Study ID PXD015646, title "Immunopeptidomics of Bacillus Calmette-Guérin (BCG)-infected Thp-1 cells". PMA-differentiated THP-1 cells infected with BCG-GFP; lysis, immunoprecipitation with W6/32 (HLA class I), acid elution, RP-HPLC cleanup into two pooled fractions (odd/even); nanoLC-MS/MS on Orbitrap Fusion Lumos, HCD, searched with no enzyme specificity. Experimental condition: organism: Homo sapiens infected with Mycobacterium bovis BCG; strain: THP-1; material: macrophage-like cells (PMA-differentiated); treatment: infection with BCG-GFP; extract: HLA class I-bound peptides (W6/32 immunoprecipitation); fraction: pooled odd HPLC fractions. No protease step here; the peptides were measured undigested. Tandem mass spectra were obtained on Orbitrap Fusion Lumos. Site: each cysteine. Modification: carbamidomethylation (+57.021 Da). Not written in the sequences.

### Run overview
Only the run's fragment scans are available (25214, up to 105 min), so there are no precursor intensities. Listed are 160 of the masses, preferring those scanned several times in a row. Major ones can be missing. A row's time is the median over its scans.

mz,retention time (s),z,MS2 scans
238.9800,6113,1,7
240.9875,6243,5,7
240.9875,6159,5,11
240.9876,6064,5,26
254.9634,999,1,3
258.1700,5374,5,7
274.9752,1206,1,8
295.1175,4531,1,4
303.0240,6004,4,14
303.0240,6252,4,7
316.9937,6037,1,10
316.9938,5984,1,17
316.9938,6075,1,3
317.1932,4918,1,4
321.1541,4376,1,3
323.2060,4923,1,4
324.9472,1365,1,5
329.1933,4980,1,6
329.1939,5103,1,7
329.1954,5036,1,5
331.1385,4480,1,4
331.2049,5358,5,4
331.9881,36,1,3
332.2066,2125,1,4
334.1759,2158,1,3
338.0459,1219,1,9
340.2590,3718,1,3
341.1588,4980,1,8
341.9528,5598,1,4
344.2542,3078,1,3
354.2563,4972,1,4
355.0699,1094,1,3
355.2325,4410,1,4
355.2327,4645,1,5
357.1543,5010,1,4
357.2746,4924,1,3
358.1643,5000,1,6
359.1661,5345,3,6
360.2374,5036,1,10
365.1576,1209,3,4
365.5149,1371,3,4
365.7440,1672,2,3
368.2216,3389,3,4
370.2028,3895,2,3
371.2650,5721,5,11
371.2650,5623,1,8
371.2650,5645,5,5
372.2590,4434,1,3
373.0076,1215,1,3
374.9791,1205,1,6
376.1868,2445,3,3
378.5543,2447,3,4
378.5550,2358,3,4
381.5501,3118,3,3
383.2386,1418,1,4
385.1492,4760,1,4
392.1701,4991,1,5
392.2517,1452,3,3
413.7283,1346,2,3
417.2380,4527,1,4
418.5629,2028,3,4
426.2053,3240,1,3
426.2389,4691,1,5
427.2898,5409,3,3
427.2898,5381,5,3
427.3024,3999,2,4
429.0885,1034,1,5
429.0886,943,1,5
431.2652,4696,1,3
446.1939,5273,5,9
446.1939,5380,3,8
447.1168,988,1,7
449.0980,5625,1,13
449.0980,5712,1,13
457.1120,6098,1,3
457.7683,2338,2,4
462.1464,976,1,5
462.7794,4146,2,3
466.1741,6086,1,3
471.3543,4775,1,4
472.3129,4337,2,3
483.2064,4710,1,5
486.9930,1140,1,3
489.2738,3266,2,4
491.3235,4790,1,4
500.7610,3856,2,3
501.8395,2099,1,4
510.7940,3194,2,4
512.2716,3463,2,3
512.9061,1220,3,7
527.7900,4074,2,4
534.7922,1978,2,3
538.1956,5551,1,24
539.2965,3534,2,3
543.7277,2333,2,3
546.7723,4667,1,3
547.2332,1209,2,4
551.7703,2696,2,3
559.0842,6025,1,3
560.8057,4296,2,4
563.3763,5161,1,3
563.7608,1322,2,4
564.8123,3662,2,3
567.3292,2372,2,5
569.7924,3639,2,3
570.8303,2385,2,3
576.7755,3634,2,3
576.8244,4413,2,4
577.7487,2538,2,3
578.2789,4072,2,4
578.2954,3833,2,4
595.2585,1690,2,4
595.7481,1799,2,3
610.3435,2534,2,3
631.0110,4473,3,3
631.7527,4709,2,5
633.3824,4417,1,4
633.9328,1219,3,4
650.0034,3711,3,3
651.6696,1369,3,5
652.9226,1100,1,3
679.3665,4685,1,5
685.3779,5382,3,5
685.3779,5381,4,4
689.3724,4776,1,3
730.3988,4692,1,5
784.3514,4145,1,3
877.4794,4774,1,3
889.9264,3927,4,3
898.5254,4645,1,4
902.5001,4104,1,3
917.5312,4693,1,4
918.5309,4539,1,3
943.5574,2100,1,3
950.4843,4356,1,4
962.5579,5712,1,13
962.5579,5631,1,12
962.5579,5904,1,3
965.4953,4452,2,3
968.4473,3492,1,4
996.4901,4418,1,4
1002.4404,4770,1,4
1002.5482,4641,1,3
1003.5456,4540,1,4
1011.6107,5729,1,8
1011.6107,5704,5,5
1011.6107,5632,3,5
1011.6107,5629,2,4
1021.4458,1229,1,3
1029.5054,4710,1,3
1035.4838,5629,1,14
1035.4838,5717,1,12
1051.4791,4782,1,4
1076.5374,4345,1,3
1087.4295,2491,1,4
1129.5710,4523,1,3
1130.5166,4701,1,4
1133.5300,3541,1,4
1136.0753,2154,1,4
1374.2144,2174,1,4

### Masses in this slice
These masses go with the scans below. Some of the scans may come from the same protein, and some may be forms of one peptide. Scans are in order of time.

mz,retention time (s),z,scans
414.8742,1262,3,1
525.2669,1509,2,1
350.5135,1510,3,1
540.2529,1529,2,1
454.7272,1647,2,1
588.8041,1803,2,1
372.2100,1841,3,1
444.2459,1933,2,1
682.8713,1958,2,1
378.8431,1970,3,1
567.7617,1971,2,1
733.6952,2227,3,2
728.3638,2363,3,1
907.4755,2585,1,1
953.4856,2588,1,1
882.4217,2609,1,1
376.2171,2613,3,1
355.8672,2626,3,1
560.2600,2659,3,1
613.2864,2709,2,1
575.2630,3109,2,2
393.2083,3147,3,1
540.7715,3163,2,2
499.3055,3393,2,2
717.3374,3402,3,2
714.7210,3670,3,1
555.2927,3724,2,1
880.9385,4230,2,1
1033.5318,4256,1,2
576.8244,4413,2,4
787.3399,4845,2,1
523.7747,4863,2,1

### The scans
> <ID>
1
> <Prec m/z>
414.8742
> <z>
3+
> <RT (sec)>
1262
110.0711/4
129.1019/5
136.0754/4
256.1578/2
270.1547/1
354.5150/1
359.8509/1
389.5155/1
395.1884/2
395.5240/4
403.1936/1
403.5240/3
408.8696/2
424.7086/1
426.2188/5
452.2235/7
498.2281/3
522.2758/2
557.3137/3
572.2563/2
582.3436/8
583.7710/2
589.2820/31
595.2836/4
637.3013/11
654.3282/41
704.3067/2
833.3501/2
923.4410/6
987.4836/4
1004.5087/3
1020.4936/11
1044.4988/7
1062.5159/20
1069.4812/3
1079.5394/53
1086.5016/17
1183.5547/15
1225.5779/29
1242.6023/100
Fragment annotation:
452.2235	y4
589.2820	y5 +H
704.3067	y6 +D
833.3501	y7 +E
1086.5016	y9 +PR
270.1547	b4++
654.3282	b5 +D
424.7086	b7++ +HG
1004.5087	b8 +R
572.2563	y5-NH3
1069.4812	y9-NH3
522.2758	b4-NH3
637.3013	b5-NH3
987.4836	b8-NH3
1044.4988	b9-NH3
408.8696	precursor-H2O+++
1242.6023	precursor
498.2281	internal PRED
110.0711	immonium H
136.0754	immonium Y
Candidate peptides:
  RPREDHGRGY	99%
Source protein: Heterogeneous nuclear ribonucleoprotein U (HNRNPU, Q00839, Homo sapiens)

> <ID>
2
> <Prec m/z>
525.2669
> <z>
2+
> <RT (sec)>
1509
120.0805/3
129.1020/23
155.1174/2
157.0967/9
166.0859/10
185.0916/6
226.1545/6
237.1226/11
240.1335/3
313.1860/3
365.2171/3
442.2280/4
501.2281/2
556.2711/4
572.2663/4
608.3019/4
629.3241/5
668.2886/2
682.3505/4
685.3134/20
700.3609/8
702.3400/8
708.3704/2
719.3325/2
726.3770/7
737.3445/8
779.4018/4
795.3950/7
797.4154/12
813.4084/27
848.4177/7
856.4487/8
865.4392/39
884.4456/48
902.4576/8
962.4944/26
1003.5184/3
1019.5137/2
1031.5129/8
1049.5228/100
Fragment annotation:
166.0859	y1 +F
237.1226	y2 +A
365.2171	y3 +K
608.3019	y5 +NE
737.3445	y6 +E
865.4392	y7 +K
962.4944	y8 +P
185.0916	b2 +SP
313.1860	b3 +K
442.2280	b4 +E
556.2711	b5 +N
685.3134	b6 +E
813.4084	b7 +K
884.4456	b8 +A
719.3325	y6-H2O
848.4177	y7-NH3
668.2886	b6-NH3
795.3950	b7-H2O
157.0967	a2
856.4487	a8
1049.5228	precursor
226.1545	internal PK
501.2281	internal KENE
726.3770	internal PKENEK
120.0805	immonium F
Candidate peptides:
  SPKENEKAF	99%
Source protein: Serine-rich coiled-coil domain-containing protein 2 (CCSER2, Q9H7U1, Homo sapiens)

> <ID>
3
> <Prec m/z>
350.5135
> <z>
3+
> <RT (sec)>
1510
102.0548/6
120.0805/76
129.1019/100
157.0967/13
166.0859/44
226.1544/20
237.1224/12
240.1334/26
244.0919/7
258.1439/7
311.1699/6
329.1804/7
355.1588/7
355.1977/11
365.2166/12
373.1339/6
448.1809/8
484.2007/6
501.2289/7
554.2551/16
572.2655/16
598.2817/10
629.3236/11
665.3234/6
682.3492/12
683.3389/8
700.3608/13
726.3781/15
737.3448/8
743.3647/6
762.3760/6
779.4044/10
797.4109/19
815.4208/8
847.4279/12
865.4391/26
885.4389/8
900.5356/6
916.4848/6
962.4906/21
The same neutral mass as scan 2, at another charge and at about the same time. The peaks in common include scan 2's y1, y2, y3, y6, y7 and y8.
Fragment annotation:
166.0859	y1 +F
237.1224	y2 +A
365.2166	y3 +K
737.3448	y6 +ENE
865.4391	y7 +K
962.4906	y8 +P
157.0967	b3++ +SPK
847.4279	y7-H2O
311.1699	internal EKA-H2O
329.1804	internal EKA
355.1977	internal PKE
373.1339	internal ENE
501.2289	internal KENE
598.2817	internal PKENE
726.3781	internal PKENEK
102.0548	immonium E
120.0805	immonium F
Candidate peptides:
  SPKENEKAF	99%
Source protein: Serine-rich coiled-coil domain-containing protein 2 (CCSER2, Q9H7U1, Homo sapiens)

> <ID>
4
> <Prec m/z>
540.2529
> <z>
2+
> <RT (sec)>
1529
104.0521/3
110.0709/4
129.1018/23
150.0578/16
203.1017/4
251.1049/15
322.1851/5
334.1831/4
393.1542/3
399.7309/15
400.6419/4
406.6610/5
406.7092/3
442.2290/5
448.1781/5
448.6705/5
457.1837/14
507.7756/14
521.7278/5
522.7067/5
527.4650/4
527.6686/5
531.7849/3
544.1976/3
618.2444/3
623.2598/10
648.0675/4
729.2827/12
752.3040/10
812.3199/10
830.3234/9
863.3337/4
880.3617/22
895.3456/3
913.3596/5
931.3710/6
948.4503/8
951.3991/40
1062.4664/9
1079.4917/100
Fragment annotation:
150.0578	y1 +M
623.2598	y5
752.3040	y6 +E
880.3617	y7 +Q
951.3991	y8 +A
863.3337	y7-NH3
1079.4917	precursor
104.0521	immonium M
Candidate peptides:
  KAQEGMREM	99%
Source protein: Serine-protein kinase ATM (ATM, Q13315, Homo sapiens)

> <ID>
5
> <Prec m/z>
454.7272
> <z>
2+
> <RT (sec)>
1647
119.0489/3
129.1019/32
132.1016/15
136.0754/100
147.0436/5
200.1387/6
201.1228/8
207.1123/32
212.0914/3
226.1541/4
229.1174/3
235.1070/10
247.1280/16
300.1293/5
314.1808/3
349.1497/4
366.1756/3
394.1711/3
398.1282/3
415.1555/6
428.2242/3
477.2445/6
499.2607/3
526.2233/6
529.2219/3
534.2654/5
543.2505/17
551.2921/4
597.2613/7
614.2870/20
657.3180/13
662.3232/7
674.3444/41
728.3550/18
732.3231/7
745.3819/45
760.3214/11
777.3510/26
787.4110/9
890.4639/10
Fragment annotation:
132.1016	y1 +L
247.1280	y2 +D
674.3444	y6
745.3819	y7 +A
235.1070	b2 +YA
477.2445	b4 +KN
534.2654	b5 +G
662.3232	b6 +Q
777.3510	b7 +D
229.1174	y2-H2O
529.2219	y5-NH3
657.3180	y6-NH3
728.3550	y7-NH3
760.3214	b7-NH3
207.1123	a2
200.1387	internal AK
300.1293	internal NGQ
314.1808	internal AKN
415.1555	internal NGQD
428.2242	internal KNGQ
136.0754	immonium Y
Candidate peptides:
  YAKNGQDL	99%
Source protein: Heterogeneous nuclear ribonucleoprotein U (HNRNPU, Q00839, Homo sapiens)

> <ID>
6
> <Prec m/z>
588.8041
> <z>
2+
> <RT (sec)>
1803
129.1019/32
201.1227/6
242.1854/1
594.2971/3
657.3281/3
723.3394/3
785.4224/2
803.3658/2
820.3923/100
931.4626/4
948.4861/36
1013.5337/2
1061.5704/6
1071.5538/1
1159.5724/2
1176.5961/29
Fragment annotation:
594.2971	y4
723.3394	y5 +E
820.3923	y6 +P
948.4861	y7 +K
1061.5704	y8 +I
803.3658	y6-NH3
931.4626	y7-NH3
201.1227	a2
1176.5961	precursor
242.1854	internal IK
Candidate peptides:
  DIKPEQQRY	99%
Source protein: Ribonuclease P protein subunit p29 (POP4, O95707, Homo sapiens)

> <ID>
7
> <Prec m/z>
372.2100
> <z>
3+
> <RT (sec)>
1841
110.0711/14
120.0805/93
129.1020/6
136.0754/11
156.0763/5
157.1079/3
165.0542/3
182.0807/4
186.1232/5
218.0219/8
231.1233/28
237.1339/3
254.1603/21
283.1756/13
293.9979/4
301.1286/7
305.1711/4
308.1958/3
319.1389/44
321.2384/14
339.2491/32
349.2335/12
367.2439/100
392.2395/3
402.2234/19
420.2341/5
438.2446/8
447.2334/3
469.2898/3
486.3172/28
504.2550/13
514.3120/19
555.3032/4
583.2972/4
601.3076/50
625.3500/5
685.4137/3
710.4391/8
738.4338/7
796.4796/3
Fragment annotation:
182.0807	y1 +Y
319.1389	y2 +H
447.2334	y3 +K
504.2550	y4 +G
601.3076	y5 +P
254.1603	b2 +RP
367.2439	b3 +I
514.3120	b4 +F
796.4796	b7 +PGK
301.1286	y2-H2O
237.1339	b2-NH3
349.2335	b3-H2O
339.2491	a3
486.3172	a4
186.1232	internal GK
283.1756	internal PGK
420.2341	internal PGKH
110.0711	immonium H
120.0805	immonium F
136.0754	immonium Y
Candidate peptides:
  RPIFPGKHY	99%
Source protein: Mitogen-activated protein kinase 1 (MAPK1, P28482, Homo sapiens) (or a close relative)

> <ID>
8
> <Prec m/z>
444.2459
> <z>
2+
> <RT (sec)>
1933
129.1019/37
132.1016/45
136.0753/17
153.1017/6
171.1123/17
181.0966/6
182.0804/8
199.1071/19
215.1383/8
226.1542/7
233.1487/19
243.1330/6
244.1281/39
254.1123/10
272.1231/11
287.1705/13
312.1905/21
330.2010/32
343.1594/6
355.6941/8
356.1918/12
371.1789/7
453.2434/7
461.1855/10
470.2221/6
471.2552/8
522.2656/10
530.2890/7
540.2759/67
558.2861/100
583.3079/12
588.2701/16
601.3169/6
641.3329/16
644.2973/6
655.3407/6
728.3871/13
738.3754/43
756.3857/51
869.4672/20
Fragment annotation:
132.1016	y1 +L
233.1487	y2 +T
330.2010	y3 +P
601.3169	y6 +PSS
287.1705	b3 +KSA
471.2552	b5 +PS
558.2861	b6 +S
655.3407	b7 +P
756.3857	b8 +T
215.1383	y2-H2O
312.1905	y3-H2O
583.3079	y6-H2O
199.1071	b2-NH3
453.2434	b5-H2O
540.2759	b6-H2O
738.3754	b8-H2O
530.2890	a6
728.3871	a8
254.1123	internal PSS-H2O
272.1231	internal PSS
343.1594	internal SAPS
470.2221	internal PSSPT
Candidate peptides:
  KSAPSSPTL	99%
Source protein: Nuclear distribution protein nudE-like 1 (NDEL1, Q9GZM8, Homo sapiens)

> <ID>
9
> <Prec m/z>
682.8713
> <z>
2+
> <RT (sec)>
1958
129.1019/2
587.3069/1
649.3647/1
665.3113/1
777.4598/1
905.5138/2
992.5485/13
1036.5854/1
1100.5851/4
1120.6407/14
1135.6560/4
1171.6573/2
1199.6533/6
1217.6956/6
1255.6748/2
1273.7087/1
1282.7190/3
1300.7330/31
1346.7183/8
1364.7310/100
Fragment annotation:
649.3647	y5
777.4598	y6 +K
905.5138	y7 +Q
992.5485	y8 +S
1120.6407	y9 +K
1217.6956	y10 +P
1100.5851	b9
1199.6533	b10 +V
1036.5854	b9-CH4SO
1135.6560	b10-CH4SO
1171.6573	a10
1364.7310	precursor
Candidate peptides:
  M[Oxidation]PKSQKLRDVF	99%
Source protein: 1-phosphatidylinositol 4,5-bisphosphate phosphodiesterase beta-2 (PLCB2, Q00722, Homo sapiens)

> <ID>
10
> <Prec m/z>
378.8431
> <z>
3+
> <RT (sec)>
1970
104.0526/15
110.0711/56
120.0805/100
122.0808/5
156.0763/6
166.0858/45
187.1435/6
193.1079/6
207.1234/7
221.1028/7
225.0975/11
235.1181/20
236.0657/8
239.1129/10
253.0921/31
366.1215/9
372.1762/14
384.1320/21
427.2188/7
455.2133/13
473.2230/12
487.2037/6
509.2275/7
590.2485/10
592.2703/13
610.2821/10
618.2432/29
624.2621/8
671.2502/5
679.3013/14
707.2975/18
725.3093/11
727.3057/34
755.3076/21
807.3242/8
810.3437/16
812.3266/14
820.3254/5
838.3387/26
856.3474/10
Fragment annotation:
166.0858	y1 +F
384.1320	b3 +MDH
618.2432	b5 +PH
755.3076	b6 +H
856.3474	b7 +T
366.1215	b3-H2O
838.3387	b7-H2O
590.2485	a5
727.3057	a6
207.1234	internal HP-CO
221.1028	internal HT-H2O
225.0975	internal DH-CO
235.1181	internal HP
239.1129	internal HT
253.0921	internal DH
372.1762	internal HPH
473.2230	internal PHHT
487.2037	internal DHPH
104.0526	immonium M
110.0711	immonium H
120.0805	immonium F
Candidate peptides:
  MDHPHHTLF	99%
Source protein: Serine-protein kinase ATM (ATM, Q13315, Homo sapiens)

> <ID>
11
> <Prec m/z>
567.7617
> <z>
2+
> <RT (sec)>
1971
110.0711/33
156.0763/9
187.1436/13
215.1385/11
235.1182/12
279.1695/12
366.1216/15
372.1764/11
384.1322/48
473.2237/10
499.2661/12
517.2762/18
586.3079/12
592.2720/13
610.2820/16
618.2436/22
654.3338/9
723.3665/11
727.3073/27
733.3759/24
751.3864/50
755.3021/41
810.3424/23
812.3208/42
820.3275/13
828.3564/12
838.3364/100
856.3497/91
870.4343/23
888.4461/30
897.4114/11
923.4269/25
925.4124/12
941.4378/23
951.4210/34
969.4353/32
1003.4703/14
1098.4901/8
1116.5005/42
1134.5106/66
The same neutral mass as scan 10, at another charge and at about the same time. Recurring here: scan 10's b3, b5, b6 and b7.
Fragment annotation:
279.1695	y2 +LF
517.2762	y4 +HT
654.3338	y5 +H
751.3864	y6 +P
888.4461	y7 +H
1003.4703	y8 +D
384.1322	b3 +MDH
618.2436	b5 +PH
755.3021	b6 +H
856.3497	b7 +T
969.4353	b8 +L
499.2661	y4-H2O
733.3759	y6-H2O
870.4343	y7-H2O
366.1216	b3-H2O
838.3364	b7-H2O
951.4210	b8-H2O
727.3073	a6
828.3564	a7
941.4378	a8
1134.5106	precursor
187.1436	internal TL-CO
215.1385	internal TL
235.1182	internal HP
372.1764	internal HPH
473.2237	internal PHHT
586.3079	internal PHHTL
110.0711	immonium H
Candidate peptides:
  MDHPHHTLF	99%
Source protein: Serine-protein kinase ATM (ATM, Q13315, Homo sapiens)

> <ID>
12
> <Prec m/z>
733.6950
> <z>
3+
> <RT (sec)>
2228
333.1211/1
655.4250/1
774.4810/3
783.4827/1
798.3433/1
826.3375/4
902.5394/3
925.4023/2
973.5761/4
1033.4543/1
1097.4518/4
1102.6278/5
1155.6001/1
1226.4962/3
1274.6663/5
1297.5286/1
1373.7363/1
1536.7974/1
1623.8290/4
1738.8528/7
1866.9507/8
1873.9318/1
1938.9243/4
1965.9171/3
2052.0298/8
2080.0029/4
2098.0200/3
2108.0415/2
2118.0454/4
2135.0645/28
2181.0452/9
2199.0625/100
Fragment annotation:
774.4810	y7
902.5394	y8 +Q
973.5761	y9 +A
1102.6278	y10 +E
1274.6663	y12 +GD
1373.7363	y13 +V
1536.7974	y14 +Y
1623.8290	y15 +S
1738.8528	y16 +D
1866.9507	y17 +K
2052.0298	y19 +GQ
333.1211	b3 +M[Oxidation]GQ
826.3375	b7
925.4023	b8 +V
1097.4518	b10 +GD
1226.4962	b11 +E
1297.5286	b12 +A
2080.0029	b19
1033.4543	b10-CH4SO
798.3433	a7
2199.0625	precursor
Candidate peptides:
  M[Oxidation]GQKDSYVGDEAQSKRGILT	99%
Source protein: Actin, cytoplasmic 1 (ACTB, P60709, Homo sapiens) (or a close relative)

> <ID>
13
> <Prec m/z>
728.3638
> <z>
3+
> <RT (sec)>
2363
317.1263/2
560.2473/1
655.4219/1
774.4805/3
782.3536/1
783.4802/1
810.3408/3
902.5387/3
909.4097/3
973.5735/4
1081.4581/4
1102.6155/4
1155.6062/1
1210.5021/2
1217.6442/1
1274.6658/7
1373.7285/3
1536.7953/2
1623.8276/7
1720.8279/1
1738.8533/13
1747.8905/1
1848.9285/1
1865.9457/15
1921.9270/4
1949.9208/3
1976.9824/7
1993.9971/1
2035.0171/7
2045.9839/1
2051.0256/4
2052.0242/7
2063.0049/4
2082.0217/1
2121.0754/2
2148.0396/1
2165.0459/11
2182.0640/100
Relative to scan 12, this peptide measures about 15.99 Da lighter. The peaks in common include scan 12's y9, y10, y12, y13, y14, y15, y16 and y19. Shifted by that mass: that scan's b3 to 317.1263, b7 to 810.3408, b8 to 909.4097, b10 to 1081.4581, b11 to 1210.5021.
Fragment annotation:
774.4805	y7
902.5387	y8 +Q
973.5735	y9 +A
1102.6155	y10 +E
1217.6442	y11 +D
1274.6658	y12 +G
1373.7285	y13 +V
1536.7953	y14 +Y
1623.8276	y15 +S
1738.8533	y16 +D
2052.0242	y19 +GQK
317.1263	b3 +MGQ
560.2473	b5 +KD
810.3408	b7 +SY
909.4097	b8 +V
1081.4581	b10 +GD
1210.5021	b11 +E
1720.8279	y16-H2O
1848.9285	y17-H2O
1976.9824	y18-H2O
2035.0171	y19-NH3
2045.9839	b19-H2O
Candidate peptides:
  MGQKDSYVGDEAQSKRGILT	99%
Source protein: Actin, cytoplasmic 1 (ACTB, P60709, Homo sapiens) (or a close relative)

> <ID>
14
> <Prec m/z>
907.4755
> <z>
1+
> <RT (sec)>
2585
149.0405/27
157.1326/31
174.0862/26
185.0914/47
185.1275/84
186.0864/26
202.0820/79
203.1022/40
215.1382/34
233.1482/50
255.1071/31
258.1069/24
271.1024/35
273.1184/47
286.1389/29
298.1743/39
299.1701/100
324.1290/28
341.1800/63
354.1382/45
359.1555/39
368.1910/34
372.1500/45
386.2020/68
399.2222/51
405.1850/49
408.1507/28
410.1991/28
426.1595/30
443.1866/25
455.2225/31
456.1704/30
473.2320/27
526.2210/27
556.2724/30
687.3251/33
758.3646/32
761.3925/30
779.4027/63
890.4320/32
Fragment annotation:
233.1482	y2 +TL
185.1275	b2 +LA
299.1701	b3 +N
386.2020	b4 +S
473.2320	b5 +S
215.1382	y2-H2O
368.1910	b4-H2O
455.2225	b5-H2O
556.2724	b6-H2O
758.3646	b8-H2O
157.1326	a2
255.1071	internal ANS-H2O
273.1184	internal ANS
Candidate peptides:
  LANSSTTTL	95%
Source protein: Protein PRRC2B (PRRC2B, Q5JSZ5, Homo sapiens)

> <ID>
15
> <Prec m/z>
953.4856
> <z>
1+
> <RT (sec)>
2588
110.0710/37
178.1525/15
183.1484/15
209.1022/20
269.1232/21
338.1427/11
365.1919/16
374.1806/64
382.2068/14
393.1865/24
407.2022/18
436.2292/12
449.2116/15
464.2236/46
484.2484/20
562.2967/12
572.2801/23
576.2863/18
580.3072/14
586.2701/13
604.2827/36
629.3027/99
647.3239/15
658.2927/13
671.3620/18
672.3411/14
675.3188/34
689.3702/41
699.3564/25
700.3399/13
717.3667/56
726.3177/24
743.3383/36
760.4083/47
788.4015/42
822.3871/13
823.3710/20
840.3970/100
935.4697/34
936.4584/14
Fragment annotation:
374.1806	y3 +HAF
572.2801	y5 +PT
629.3027	y6 +G
743.3383	y7 +N
840.3970	y8 +P
382.2068	b4
580.3072	b6 +PT
717.3667	b7 +H
788.4015	b8 +A
726.3177	y7-NH3
822.3871	y8-H2O
823.3710	y8-NH3
562.2967	b6-H2O
699.3564	b7-H2O
700.3399	b7-NH3
183.1484	a2
689.3702	a7
760.4083	a8
935.4697	precursor-H2O
936.4584	precursor-NH3
209.1022	internal HA
269.1232	internal PNG
393.1865	internal GPTH
407.2022	internal PTHA
604.2827	internal PNGPTH
110.0710	immonium H
Candidate peptides:
  LPNGPTHAF	99%
Source protein: Ankyrin repeat domain-containing protein 50 (ANKRD50, Q9ULJ7, Homo sapiens)

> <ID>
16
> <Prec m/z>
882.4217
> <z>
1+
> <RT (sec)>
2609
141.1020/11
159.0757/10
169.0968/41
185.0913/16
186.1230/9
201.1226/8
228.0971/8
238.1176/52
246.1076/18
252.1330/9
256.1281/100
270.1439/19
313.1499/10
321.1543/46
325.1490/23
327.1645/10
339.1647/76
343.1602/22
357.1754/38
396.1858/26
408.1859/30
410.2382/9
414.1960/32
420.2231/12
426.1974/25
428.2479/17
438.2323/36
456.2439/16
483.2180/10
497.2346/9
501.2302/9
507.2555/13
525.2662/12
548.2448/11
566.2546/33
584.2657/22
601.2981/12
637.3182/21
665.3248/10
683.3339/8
Fragment annotation:
637.3182	y6
159.0757	b2 +SA
246.1076	b3 +S
343.1602	b4 +P
414.1960	b5 +A
501.2302	b6 +S
325.1490	b4-H2O
396.1858	b5-H2O
483.2180	b6-H2O
584.2657	b7-H2O
683.3339	b8-H2O
238.1176	internal ASP-H2O
256.1281	internal ASP
327.1645	internal ASPA
357.1754	internal PAST
456.2439	internal PASTV
Candidate peptides:
  SASPASTVY	99%
Source protein: Homeodomain-interacting protein kinase 2 (HIPK2, Q9H2X6, Homo sapiens)

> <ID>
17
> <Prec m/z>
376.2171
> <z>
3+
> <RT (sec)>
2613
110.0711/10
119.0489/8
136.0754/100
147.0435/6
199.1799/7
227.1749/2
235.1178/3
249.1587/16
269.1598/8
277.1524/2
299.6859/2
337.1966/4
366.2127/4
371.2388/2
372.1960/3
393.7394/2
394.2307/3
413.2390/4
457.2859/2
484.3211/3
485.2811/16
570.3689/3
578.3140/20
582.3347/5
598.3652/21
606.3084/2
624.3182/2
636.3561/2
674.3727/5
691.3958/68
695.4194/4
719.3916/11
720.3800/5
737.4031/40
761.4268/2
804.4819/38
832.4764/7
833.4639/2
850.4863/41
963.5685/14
Fragment annotation:
269.1598	y2 +HL
366.2127	y3 +P
636.3561	y5 +RN
737.4031	y6 +T
850.4863	y7 +L
963.5685	y8 +L
277.1524	b2 +YL
761.4268	b6
719.3916	y6-H2O
720.3800	y6-NH3
832.4764	y7-H2O
833.4639	y7-NH3
249.1587	a2
199.1799	internal LL-CO
227.1749	internal LL
235.1178	internal PH
371.2388	internal LTR
372.1960	internal TRN
484.3211	internal LLTR
485.2811	internal LTRN
110.0711	immonium H
136.0754	immonium Y
Candidate peptides:
  YLLTRNPHL	99%
Source protein: NADP-dependent malic enzyme (ME1, P48163, Homo sapiens)

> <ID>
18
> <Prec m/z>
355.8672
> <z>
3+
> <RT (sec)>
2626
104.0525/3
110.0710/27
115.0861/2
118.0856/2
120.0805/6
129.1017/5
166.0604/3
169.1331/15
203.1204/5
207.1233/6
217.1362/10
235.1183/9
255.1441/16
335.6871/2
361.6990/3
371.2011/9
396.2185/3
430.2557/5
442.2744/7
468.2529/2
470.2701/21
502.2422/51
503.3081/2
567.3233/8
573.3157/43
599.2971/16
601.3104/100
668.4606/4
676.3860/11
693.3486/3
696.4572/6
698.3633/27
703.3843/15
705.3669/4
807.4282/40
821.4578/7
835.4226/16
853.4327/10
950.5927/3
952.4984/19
Fragment annotation:
118.0856	y1 +V
255.1441	y2 +H
361.6990	y6++
821.4578	y7 +V
952.4984	y8 +M
705.3669	y6-NH3
217.1362	a2
104.0525	immonium M
110.0710	immonium H
Candidate peptides:
  IMVRDVPHV	99%
Source protein: Chloride channel protein 2 (CLCN2, P51788, Homo sapiens)

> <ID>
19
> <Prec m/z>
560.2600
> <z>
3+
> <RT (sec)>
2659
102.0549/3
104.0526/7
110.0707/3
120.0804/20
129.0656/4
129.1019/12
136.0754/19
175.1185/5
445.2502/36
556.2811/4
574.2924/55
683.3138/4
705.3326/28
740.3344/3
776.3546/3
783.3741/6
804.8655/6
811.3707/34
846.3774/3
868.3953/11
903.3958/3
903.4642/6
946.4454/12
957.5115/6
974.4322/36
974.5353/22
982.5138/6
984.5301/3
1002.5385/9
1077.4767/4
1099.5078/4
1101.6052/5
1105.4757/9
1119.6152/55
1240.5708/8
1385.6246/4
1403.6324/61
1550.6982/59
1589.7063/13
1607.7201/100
Fragment annotation:
175.1185	y1 +R
445.2502	y4 +GNV
574.2924	y5 +E
705.3326	y6 +M
868.3953	y7 +Y
1240.5708	y10 +RSE
1403.6324	y11 +Y
1550.6982	y12 +F
1607.7201	y13 +G
129.0656	b2 +AG
811.3707	b7
974.4322	b8 +Y
1105.4757	b9 +M
556.2811	y5-H2O
1385.6246	y11-H2O
1589.7063	y13-H2O
783.3741	a7
1077.4767	a9
102.0549	immonium E
104.0526	immonium M
120.0804	immonium F
136.0754	immonium Y
Candidate peptides:
  AGFYRSEYMEGNVR	99%
Source protein: Aminopeptidase N (ANPEP, P15144, Homo sapiens)

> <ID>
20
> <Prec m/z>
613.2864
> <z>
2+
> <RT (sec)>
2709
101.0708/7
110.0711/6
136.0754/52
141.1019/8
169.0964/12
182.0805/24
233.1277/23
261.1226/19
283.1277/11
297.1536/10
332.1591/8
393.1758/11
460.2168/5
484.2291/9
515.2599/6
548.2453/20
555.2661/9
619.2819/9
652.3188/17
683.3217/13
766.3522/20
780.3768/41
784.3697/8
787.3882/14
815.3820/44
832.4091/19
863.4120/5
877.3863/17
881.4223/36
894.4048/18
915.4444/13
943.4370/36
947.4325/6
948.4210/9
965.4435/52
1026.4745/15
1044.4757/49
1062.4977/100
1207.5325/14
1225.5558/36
Fragment annotation:
182.0805	y1 +Y
283.1277	y2 +T
548.2453	y4 +HQ
619.2819	y5 +A
766.3522	y6 +F
894.4048	y7 +Q
965.4435	y8 +A
1062.4977	y9 +P
261.1226	b2 +YP
332.1591	b3 +A
460.2168	b4 +Q
815.3820	b7 +FAH
943.4370	b8 +Q
393.1758	y3-H2O
877.3863	y7-NH3
947.4325	y8-H2O
948.4210	y8-NH3
1026.4745	b9-H2O
233.1277	a2
787.3882	a7
915.4444	a8
1225.5558	precursor
141.1019	internal PA-CO
169.0964	internal PA
297.1536	internal PAQ
484.2291	internal QFAH
515.2599	internal PAQFA
652.3188	internal PAQFAH
101.0708	immonium Q
110.0711	immonium H
136.0754	immonium Y
Candidate peptides:
  YPAQFAHQTY	99%
Source protein: Homeodomain-interacting protein kinase 2 (HIPK2, Q9H2X6, Homo sapiens)

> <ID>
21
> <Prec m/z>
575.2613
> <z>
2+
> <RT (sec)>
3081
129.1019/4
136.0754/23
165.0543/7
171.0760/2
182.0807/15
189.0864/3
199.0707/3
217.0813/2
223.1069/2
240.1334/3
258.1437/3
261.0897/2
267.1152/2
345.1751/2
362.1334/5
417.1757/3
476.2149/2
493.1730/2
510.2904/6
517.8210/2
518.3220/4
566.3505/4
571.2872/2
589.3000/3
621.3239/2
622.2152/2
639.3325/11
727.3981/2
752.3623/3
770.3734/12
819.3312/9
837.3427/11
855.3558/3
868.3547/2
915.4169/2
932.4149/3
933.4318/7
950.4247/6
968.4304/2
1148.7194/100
Fragment annotation:
182.0807	y1 +Y
510.2904	y4 +KSL
639.3325	y5 +E
770.3734	y6 +M
933.4318	y7 +Y
217.0813	b2 +ES
855.3558	b7
968.4304	b8 +L
621.3239	y5-H2O
752.3623	y6-H2O
915.4169	y7-H2O
199.0707	b2-H2O
362.1334	b3-H2O
493.1730	b4-H2O
622.2152	b5-H2O
837.3427	b7-H2O
950.4247	b8-H2O
189.0864	a2
240.1334	internal EK-H2O
258.1437	internal EK
261.0897	internal ME
345.1751	internal EKS
476.2149	internal MEKS
136.0754	immonium Y
Candidate peptides:
  ESYMEKSLY	99%
Source protein: Claspin (CLSPN, Q9HAW4, Homo sapiens)

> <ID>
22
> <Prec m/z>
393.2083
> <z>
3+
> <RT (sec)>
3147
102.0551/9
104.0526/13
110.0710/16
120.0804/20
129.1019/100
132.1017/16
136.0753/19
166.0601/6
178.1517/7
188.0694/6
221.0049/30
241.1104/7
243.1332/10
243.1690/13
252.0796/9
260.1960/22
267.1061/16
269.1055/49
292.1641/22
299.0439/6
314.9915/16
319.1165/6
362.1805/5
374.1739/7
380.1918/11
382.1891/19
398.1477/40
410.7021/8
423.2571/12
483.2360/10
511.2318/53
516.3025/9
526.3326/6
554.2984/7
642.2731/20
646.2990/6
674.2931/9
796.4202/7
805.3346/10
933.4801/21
Fragment annotation:
132.1017	y1 +L
260.1960	y2 +K
423.2571	y3 +Y
554.2984	y4 +M
796.4202	y6 +EI
933.4801	y7 +H
382.1891	b3 +IMH
511.2318	b4 +E
243.1690	y2-NH3
483.2360	a4
362.1805	internal HEI-H2O
374.1739	internal EIM
380.1918	internal HEI
398.1477	internal MHE
102.0551	immonium E
104.0526	immonium M
110.0710	immonium H
136.0753	immonium Y
Candidate peptides:
  IMHEIMYKL	99%
Source protein: Short transient receptor potential channel 4-associated protein (TRPC4AP, Q8TEL6, Homo sapiens)

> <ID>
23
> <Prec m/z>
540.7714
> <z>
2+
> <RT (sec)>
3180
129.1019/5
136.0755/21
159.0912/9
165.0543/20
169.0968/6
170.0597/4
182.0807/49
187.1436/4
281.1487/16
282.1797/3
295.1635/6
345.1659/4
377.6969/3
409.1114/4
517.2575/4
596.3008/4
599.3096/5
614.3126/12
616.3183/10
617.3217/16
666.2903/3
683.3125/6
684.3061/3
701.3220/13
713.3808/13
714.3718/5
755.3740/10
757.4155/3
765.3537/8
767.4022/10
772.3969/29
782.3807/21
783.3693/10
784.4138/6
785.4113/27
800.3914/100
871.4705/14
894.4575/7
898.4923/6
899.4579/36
Fragment annotation:
182.0807	y1 +Y
281.1487	y2 +V
894.4575	y8
701.3220	b6
800.3914	b7 +V
899.4579	b8 +V
683.3125	b6-H2O
782.3807	b7-H2O
783.3693	b7-NH3
772.3969	a7
871.4705	a8
614.3126	internal PKDSSV
136.0755	immonium Y
159.0912	immonium W
Candidate peptides:
  WPKDSSVVY	99%
Source protein: Zinc finger and BTB domain-containing protein 21 (ZBTB21, Q9ULJ3, Homo sapiens)

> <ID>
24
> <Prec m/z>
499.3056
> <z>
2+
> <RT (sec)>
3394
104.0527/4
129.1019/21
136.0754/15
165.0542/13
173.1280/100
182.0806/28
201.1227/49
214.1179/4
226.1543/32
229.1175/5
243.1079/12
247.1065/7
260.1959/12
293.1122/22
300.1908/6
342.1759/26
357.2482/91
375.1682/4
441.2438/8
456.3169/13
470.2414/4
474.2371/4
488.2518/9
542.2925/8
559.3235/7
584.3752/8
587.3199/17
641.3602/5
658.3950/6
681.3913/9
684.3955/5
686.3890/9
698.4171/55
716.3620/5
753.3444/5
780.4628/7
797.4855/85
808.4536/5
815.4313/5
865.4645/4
Fragment annotation:
260.1959	y2 +KI
357.2482	y3 +P
456.3169	y4 +V
584.3752	y5 +Q
698.4171	y6 +N
797.4855	y7 +V
201.1227	b2 +SL
300.1908	b3 +V
542.2925	b5 +NQ
641.3602	b6 +V
681.3913	y6-NH3
780.4628	y7-NH3
173.1280	a2
214.1179	internal VN
226.1543	internal PK
243.1079	internal NQ
342.1759	internal VNQ
441.2438	internal VNQV
Candidate peptides:
  SLVNQVPKI	99%
Source protein: Eukaryotic translation initiation factor 3 subunit F (EIF3F, O00303, Homo sapiens)

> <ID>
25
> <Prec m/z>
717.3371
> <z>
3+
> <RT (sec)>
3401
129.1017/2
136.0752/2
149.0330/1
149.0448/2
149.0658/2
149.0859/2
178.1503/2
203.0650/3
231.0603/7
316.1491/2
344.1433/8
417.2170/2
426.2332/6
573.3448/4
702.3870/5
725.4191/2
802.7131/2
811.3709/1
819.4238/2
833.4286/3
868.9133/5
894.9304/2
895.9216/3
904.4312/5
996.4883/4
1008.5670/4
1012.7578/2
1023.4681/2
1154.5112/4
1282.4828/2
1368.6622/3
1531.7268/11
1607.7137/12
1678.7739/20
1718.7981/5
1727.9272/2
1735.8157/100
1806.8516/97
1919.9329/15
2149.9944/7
Fragment annotation:
573.3448	y5
702.3870	y6 +E
833.4286	y7 +M
417.2170	y7++
996.4883	y8 +Y
1368.6622	y11 +RSE
1531.7268	y12 +Y
1735.8157	y14 +GF
1806.8516	y15 +A
1919.9329	y16 +L
231.0603	b2 +DD
344.1433	b3 +L
1154.5112	b10
129.1017	y1-H2O
1718.7981	y14-NH3
894.9304	y15-H2O++
203.0650	a2
316.1491	a3
2149.9944	precursor
136.0752	immonium Y
Candidate peptides:
  DDLAGFYRSEYMEGNVRK	99%
Source protein: Aminopeptidase N (ANPEP, P15144, Homo sapiens)

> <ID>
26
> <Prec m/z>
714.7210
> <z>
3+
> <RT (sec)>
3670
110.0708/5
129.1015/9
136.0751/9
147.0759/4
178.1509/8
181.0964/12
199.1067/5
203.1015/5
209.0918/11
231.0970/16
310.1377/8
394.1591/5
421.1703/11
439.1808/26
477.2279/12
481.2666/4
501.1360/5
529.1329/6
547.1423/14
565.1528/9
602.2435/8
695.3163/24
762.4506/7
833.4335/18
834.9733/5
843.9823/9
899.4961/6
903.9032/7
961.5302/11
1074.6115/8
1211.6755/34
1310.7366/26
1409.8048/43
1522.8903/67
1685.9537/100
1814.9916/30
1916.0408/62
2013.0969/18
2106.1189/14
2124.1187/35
Fragment annotation:
147.0759	y1 +Q
477.2279	y4 +KDS
833.4335	y8
961.5302	y9 +K
481.2666	y9++
1074.6115	y10 +L
1211.6755	y11 +H
1310.7366	y12 +V
1409.8048	y13 +V
1522.8903	y14 +L
1685.9537	y15 +Y
1814.9916	y16 +E
1916.0408	y17 +T
2013.0969	y18 +P
834.9733	y15-NH3++
899.4961	y16-NH3++
209.0918	b2-H2O
310.1377	b3-H2O
439.1808	b4-H2O
602.2435	b5-H2O
199.1067	a2
203.1015	internal TE-CO
231.0970	internal TE
394.1591	internal TEY
110.0708	immonium H
136.0751	immonium Y
Candidate peptides:
  EPTEYLVVHLKGSLVKDSQ	99%
Source protein: Aminopeptidase N (ANPEP, P15144, Homo sapiens)

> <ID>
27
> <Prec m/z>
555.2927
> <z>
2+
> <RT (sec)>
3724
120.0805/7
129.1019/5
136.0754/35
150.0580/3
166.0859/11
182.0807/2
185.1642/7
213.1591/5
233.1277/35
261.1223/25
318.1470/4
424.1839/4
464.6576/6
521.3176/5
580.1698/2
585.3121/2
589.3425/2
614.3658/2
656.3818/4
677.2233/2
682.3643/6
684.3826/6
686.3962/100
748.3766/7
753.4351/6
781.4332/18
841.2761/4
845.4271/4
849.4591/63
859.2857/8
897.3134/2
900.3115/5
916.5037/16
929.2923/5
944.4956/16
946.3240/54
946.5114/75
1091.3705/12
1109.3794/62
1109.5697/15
Fragment annotation:
166.0859	y1 +F
589.3425	y5
686.3962	y6 +P
849.4591	y7 +Y
946.5114	y8 +P
261.1223	b2 +YP
424.1839	b3 +Y
748.3766	b6 +PRA
845.4271	b7 +P
944.4956	b8 +V
233.1277	a2
916.5037	a8
1109.5697	precursor
521.3176	internal PRAPV
585.3121	internal PYPRA
682.3643	internal PYPRAP
120.0805	immonium F
136.0754	immonium Y
Candidate peptides:
  YPYPRAPVF	99%
Source protein: Heterogeneous nuclear ribonucleoprotein U (HNRNPU, Q00839, Homo sapiens)

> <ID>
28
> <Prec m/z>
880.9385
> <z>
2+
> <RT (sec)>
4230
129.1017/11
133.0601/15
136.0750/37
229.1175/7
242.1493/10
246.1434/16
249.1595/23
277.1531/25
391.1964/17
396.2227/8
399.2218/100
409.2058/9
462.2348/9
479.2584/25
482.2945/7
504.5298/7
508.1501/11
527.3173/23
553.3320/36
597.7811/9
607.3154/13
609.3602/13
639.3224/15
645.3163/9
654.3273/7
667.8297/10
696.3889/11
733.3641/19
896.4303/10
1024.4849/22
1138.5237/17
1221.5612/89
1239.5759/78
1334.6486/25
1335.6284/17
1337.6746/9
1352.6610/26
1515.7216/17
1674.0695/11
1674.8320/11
Fragment annotation:
133.0601	y1 +N
246.1434	y2 +L
409.2058	y3 +Y
277.1531	b2 +YL
733.3641	b6
896.4303	b7 +Y
1024.4849	b8 +Q
1138.5237	b9 +N
1239.5759	b10 +T
1352.6610	b11 +I
1515.7216	b12 +Y
229.1175	y2-NH3
391.1964	y3-H2O
1221.5612	b10-H2O
1334.6486	b11-H2O
1335.6284	b11-NH3
667.8297	b11-H2O++
249.1595	a2
136.0750	immonium Y
Candidate peptides:
  YLHTFAYQNTIYLN	99%
Source protein: Aminopeptidase N (ANPEP, P15144, Homo sapiens)

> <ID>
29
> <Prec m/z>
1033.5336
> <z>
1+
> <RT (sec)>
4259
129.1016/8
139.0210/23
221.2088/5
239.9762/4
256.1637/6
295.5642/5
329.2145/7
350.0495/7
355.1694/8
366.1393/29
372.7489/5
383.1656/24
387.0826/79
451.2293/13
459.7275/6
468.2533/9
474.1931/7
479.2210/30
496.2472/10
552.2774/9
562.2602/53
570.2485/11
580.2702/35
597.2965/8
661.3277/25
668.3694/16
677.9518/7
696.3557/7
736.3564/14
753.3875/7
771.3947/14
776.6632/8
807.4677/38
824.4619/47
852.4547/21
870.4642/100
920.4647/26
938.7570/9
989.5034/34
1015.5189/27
Fragment annotation:
807.4677	y7
383.1656	b3 +[Gln->pyro-Glu]-QDR
496.2472	b4 +L
597.2965	b5 +T
753.3875	b7 +VG
852.4547	b8 +V
479.2210	b4-NH3
580.2702	b5-NH3
736.3564	b7-NH3
355.1694	a3
468.2533	a4
824.4619	a8
1015.5189	precursor-H2O
256.1637	internal VGV
Candidate peptides:
  [Gln->pyro-Glu]-QDRLTVGVY	99%
Source protein: Growth arrest and DNA damage-inducible protein GADD45 beta (GADD45B, O75293, Homo sapiens)

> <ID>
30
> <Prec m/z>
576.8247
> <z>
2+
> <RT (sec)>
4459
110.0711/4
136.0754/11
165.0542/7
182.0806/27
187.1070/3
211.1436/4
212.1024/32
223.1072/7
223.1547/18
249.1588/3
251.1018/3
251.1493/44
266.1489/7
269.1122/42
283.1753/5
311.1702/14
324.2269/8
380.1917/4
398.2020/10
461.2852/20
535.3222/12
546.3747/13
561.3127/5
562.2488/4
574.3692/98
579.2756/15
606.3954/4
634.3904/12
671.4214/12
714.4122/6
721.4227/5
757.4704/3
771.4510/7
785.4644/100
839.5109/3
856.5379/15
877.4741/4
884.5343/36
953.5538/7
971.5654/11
Fragment annotation:
182.0806	y1 +Y
269.1122	y2 +S
579.2756	y5 +PNV
251.1493	b2 +HL
461.2852	b4 +PL
574.3692	b5 +L
671.4214	b6 +P
785.4644	b7 +N
884.5343	b8 +V
971.5654	b9 +S
251.1018	y2-H2O
562.2488	y5-NH3
953.5538	b9-H2O
223.1547	a2
546.3747	a5
757.4704	a7
856.5379	a8
187.1070	internal VS
211.1436	internal LP
212.1024	internal PN
311.1702	internal PNV
324.2269	internal LPL
398.2020	internal PNVS
535.3222	internal PLLPN
634.3904	internal PLLPNV
110.0711	immonium H
136.0754	immonium Y
Candidate peptides:
  HLPLLPNVSY	99%
Source protein: Phosphatidate phosphatase LPIN1 (LPIN1, Q14693, Homo sapiens)

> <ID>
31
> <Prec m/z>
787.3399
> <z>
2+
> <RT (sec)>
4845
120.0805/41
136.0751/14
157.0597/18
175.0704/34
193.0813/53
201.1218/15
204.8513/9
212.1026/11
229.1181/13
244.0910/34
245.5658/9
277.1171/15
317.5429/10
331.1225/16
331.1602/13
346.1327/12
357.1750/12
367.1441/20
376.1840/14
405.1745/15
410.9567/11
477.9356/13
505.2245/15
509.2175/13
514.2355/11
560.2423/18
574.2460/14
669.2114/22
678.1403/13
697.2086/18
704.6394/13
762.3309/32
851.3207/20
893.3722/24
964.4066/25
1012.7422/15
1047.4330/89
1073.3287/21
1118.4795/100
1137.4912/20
Fragment annotation:
193.0813	y2 +SS
367.1441	y4 +SS
509.2175	y6 +AA
229.1181	b2 +LD
376.1840	b3 +F
505.2245	b4 +E
762.3309	b6 +QE
893.3722	b7 +M
964.4066	b8 +A
175.0704	y2-H2O
1047.4330	b9-H2O
1118.4795	b10-H2O
201.1218	a2
277.1171	internal FE
331.1602	internal TAAS
405.1745	internal FEQ
120.0805	immonium F
Candidate peptides:
  LDFEQEMATAASSSS	99%
Source protein: Actin, cytoplasmic 1 (ACTB, P60709, Homo sapiens) (or a close relative)

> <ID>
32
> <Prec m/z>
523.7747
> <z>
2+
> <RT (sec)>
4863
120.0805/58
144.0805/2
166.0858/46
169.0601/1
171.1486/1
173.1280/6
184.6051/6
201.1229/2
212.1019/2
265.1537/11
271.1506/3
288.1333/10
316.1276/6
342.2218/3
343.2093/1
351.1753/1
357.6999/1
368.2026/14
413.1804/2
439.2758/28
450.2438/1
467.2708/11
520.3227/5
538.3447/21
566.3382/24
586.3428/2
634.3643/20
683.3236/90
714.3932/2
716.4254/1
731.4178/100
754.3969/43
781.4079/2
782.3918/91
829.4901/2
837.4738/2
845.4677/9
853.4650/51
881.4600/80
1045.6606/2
Fragment annotation:
166.0858	y1 +F
265.1537	y2 +V
520.3227	y4 +RV
634.3643	y5 +N
731.4178	y6 +P
169.0601	b2 +[Gln->pyro-Glu]-QG
316.1276	b3 +F
413.1804	b4 +P
683.3236	b6 +NR
782.3918	b7 +V
881.4600	b8 +V
714.3932	y6-NH3
357.6999	y6-NH3++
288.1333	a3
754.3969	a7
853.4650	a8
212.1019	internal PN
271.1506	internal NR
368.2026	internal PNR
467.2708	internal PNRV
566.3382	internal PNRVV
120.0805	immonium F
Candidate peptides:
  [Gln->pyro-Glu]-QGFPNRVVF	99%
Source protein: Myosin-9 (MYH9, P35579, Homo sapiens)

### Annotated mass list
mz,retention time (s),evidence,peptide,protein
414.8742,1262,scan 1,RPREDHGRGY,HNRNPU
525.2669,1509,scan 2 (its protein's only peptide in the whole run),SPKENEKAF,CCSER2 (rests on one peptide)
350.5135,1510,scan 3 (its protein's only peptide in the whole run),SPKENEKAF,CCSER2 (rests on one peptide)
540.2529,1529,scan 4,KAQEGMREM,ATM
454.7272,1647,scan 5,YAKNGQDL,HNRNPU
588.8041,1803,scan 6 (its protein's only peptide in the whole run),DIKPEQQRY,POP4 (rests on one peptide)
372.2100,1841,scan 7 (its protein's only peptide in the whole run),RPIFPGKHY,MAPK1 (or a close relative) (rests on one peptide)
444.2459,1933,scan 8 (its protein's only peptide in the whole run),KSAPSSPTL,NDEL1 (rests on one peptide)
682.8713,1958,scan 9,M[Oxidation]PKSQKLRDVF,PLCB2
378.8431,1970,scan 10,MDHPHHTLF,ATM
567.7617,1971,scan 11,MDHPHHTLF,ATM
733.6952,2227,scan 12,M[Oxidation]GQKDSYVGDEAQSKRGILT,ACTB (or a close relative)
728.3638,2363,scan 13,MGQKDSYVGDEAQSKRGILT,ACTB (or a close relative)
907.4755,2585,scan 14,LANSSTTTL,PRRC2B
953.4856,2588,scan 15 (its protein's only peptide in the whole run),LPNGPTHAF,ANKRD50 (rests on one peptide)
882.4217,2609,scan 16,SASPASTVY,HIPK2
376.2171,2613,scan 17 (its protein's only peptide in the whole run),YLLTRNPHL,ME1 (rests on one peptide)
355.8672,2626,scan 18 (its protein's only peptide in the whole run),IMVRDVPHV,CLCN2 (rests on one peptide)
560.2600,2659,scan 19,AGFYRSEYMEGNVR,ANPEP
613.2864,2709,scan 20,YPAQFAHQTY,HIPK2
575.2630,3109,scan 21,ESYMEKSLY,CLSPN
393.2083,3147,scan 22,IMHEIMYKL,TRPC4AP
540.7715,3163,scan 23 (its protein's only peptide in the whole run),WPKDSSVVY,ZBTB21 (rests on one peptide)
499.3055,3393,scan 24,SLVNQVPKI,EIF3F
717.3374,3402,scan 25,DDLAGFYRSEYMEGNVRK,ANPEP
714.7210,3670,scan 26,EPTEYLVVHLKGSLVKDSQ,ANPEP
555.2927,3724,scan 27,YPYPRAPVF,HNRNPU
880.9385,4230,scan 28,YLHTFAYQNTIYLN,ANPEP
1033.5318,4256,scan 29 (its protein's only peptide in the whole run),[Gln->pyro-Glu]-QDRLTVGVY,GADD45B (rests on one peptide)
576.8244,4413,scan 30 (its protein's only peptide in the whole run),HLPLLPNVSY,LPIN1 (rests on one peptide)
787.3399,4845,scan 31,LDFEQEMATAASSSS,ACTB (or a close relative)
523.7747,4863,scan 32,[Gln->pyro-Glu]-QGFPNRVVF,MYH9

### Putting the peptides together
- Scans 1, 5 and 27: 3 peptides of Heterogeneous nuclear ribonucleoprotein U (HNRNPU, Q00839, Homo sapiens). These scans cover residues 248-257, 421-428 and 751-759 of its 825 residues.
- Scans 4, 10 and 11: 2 peptides of Serine-protein kinase ATM (ATM, Q13315, Homo sapiens). These scans cover residues 1126-1134 and 2550-2558 of its 3056 residues.
- Scans 12, 13 and 31: 2 peptides of Actin, cytoplasmic 1 (ACTB, P60709, Homo sapiens). These scans cover residues 47-66 and 221-235 of its 375 residues. Each could also come from a close relative.
- Scans 16 and 20: 2 peptides of Homeodomain-interacting protein kinase 2 (HIPK2, Q9H2X6, Homo sapiens). These scans cover residues 1163-1172 and 1174-1182 of its 1198 residues.
- Scans 19, 25, 26 and 28: 4 peptides of Aminopeptidase N (ANPEP, P15144, Homo sapiens). These scans cover residues 157-175, 188-205 and 503-516 of its 967 residues.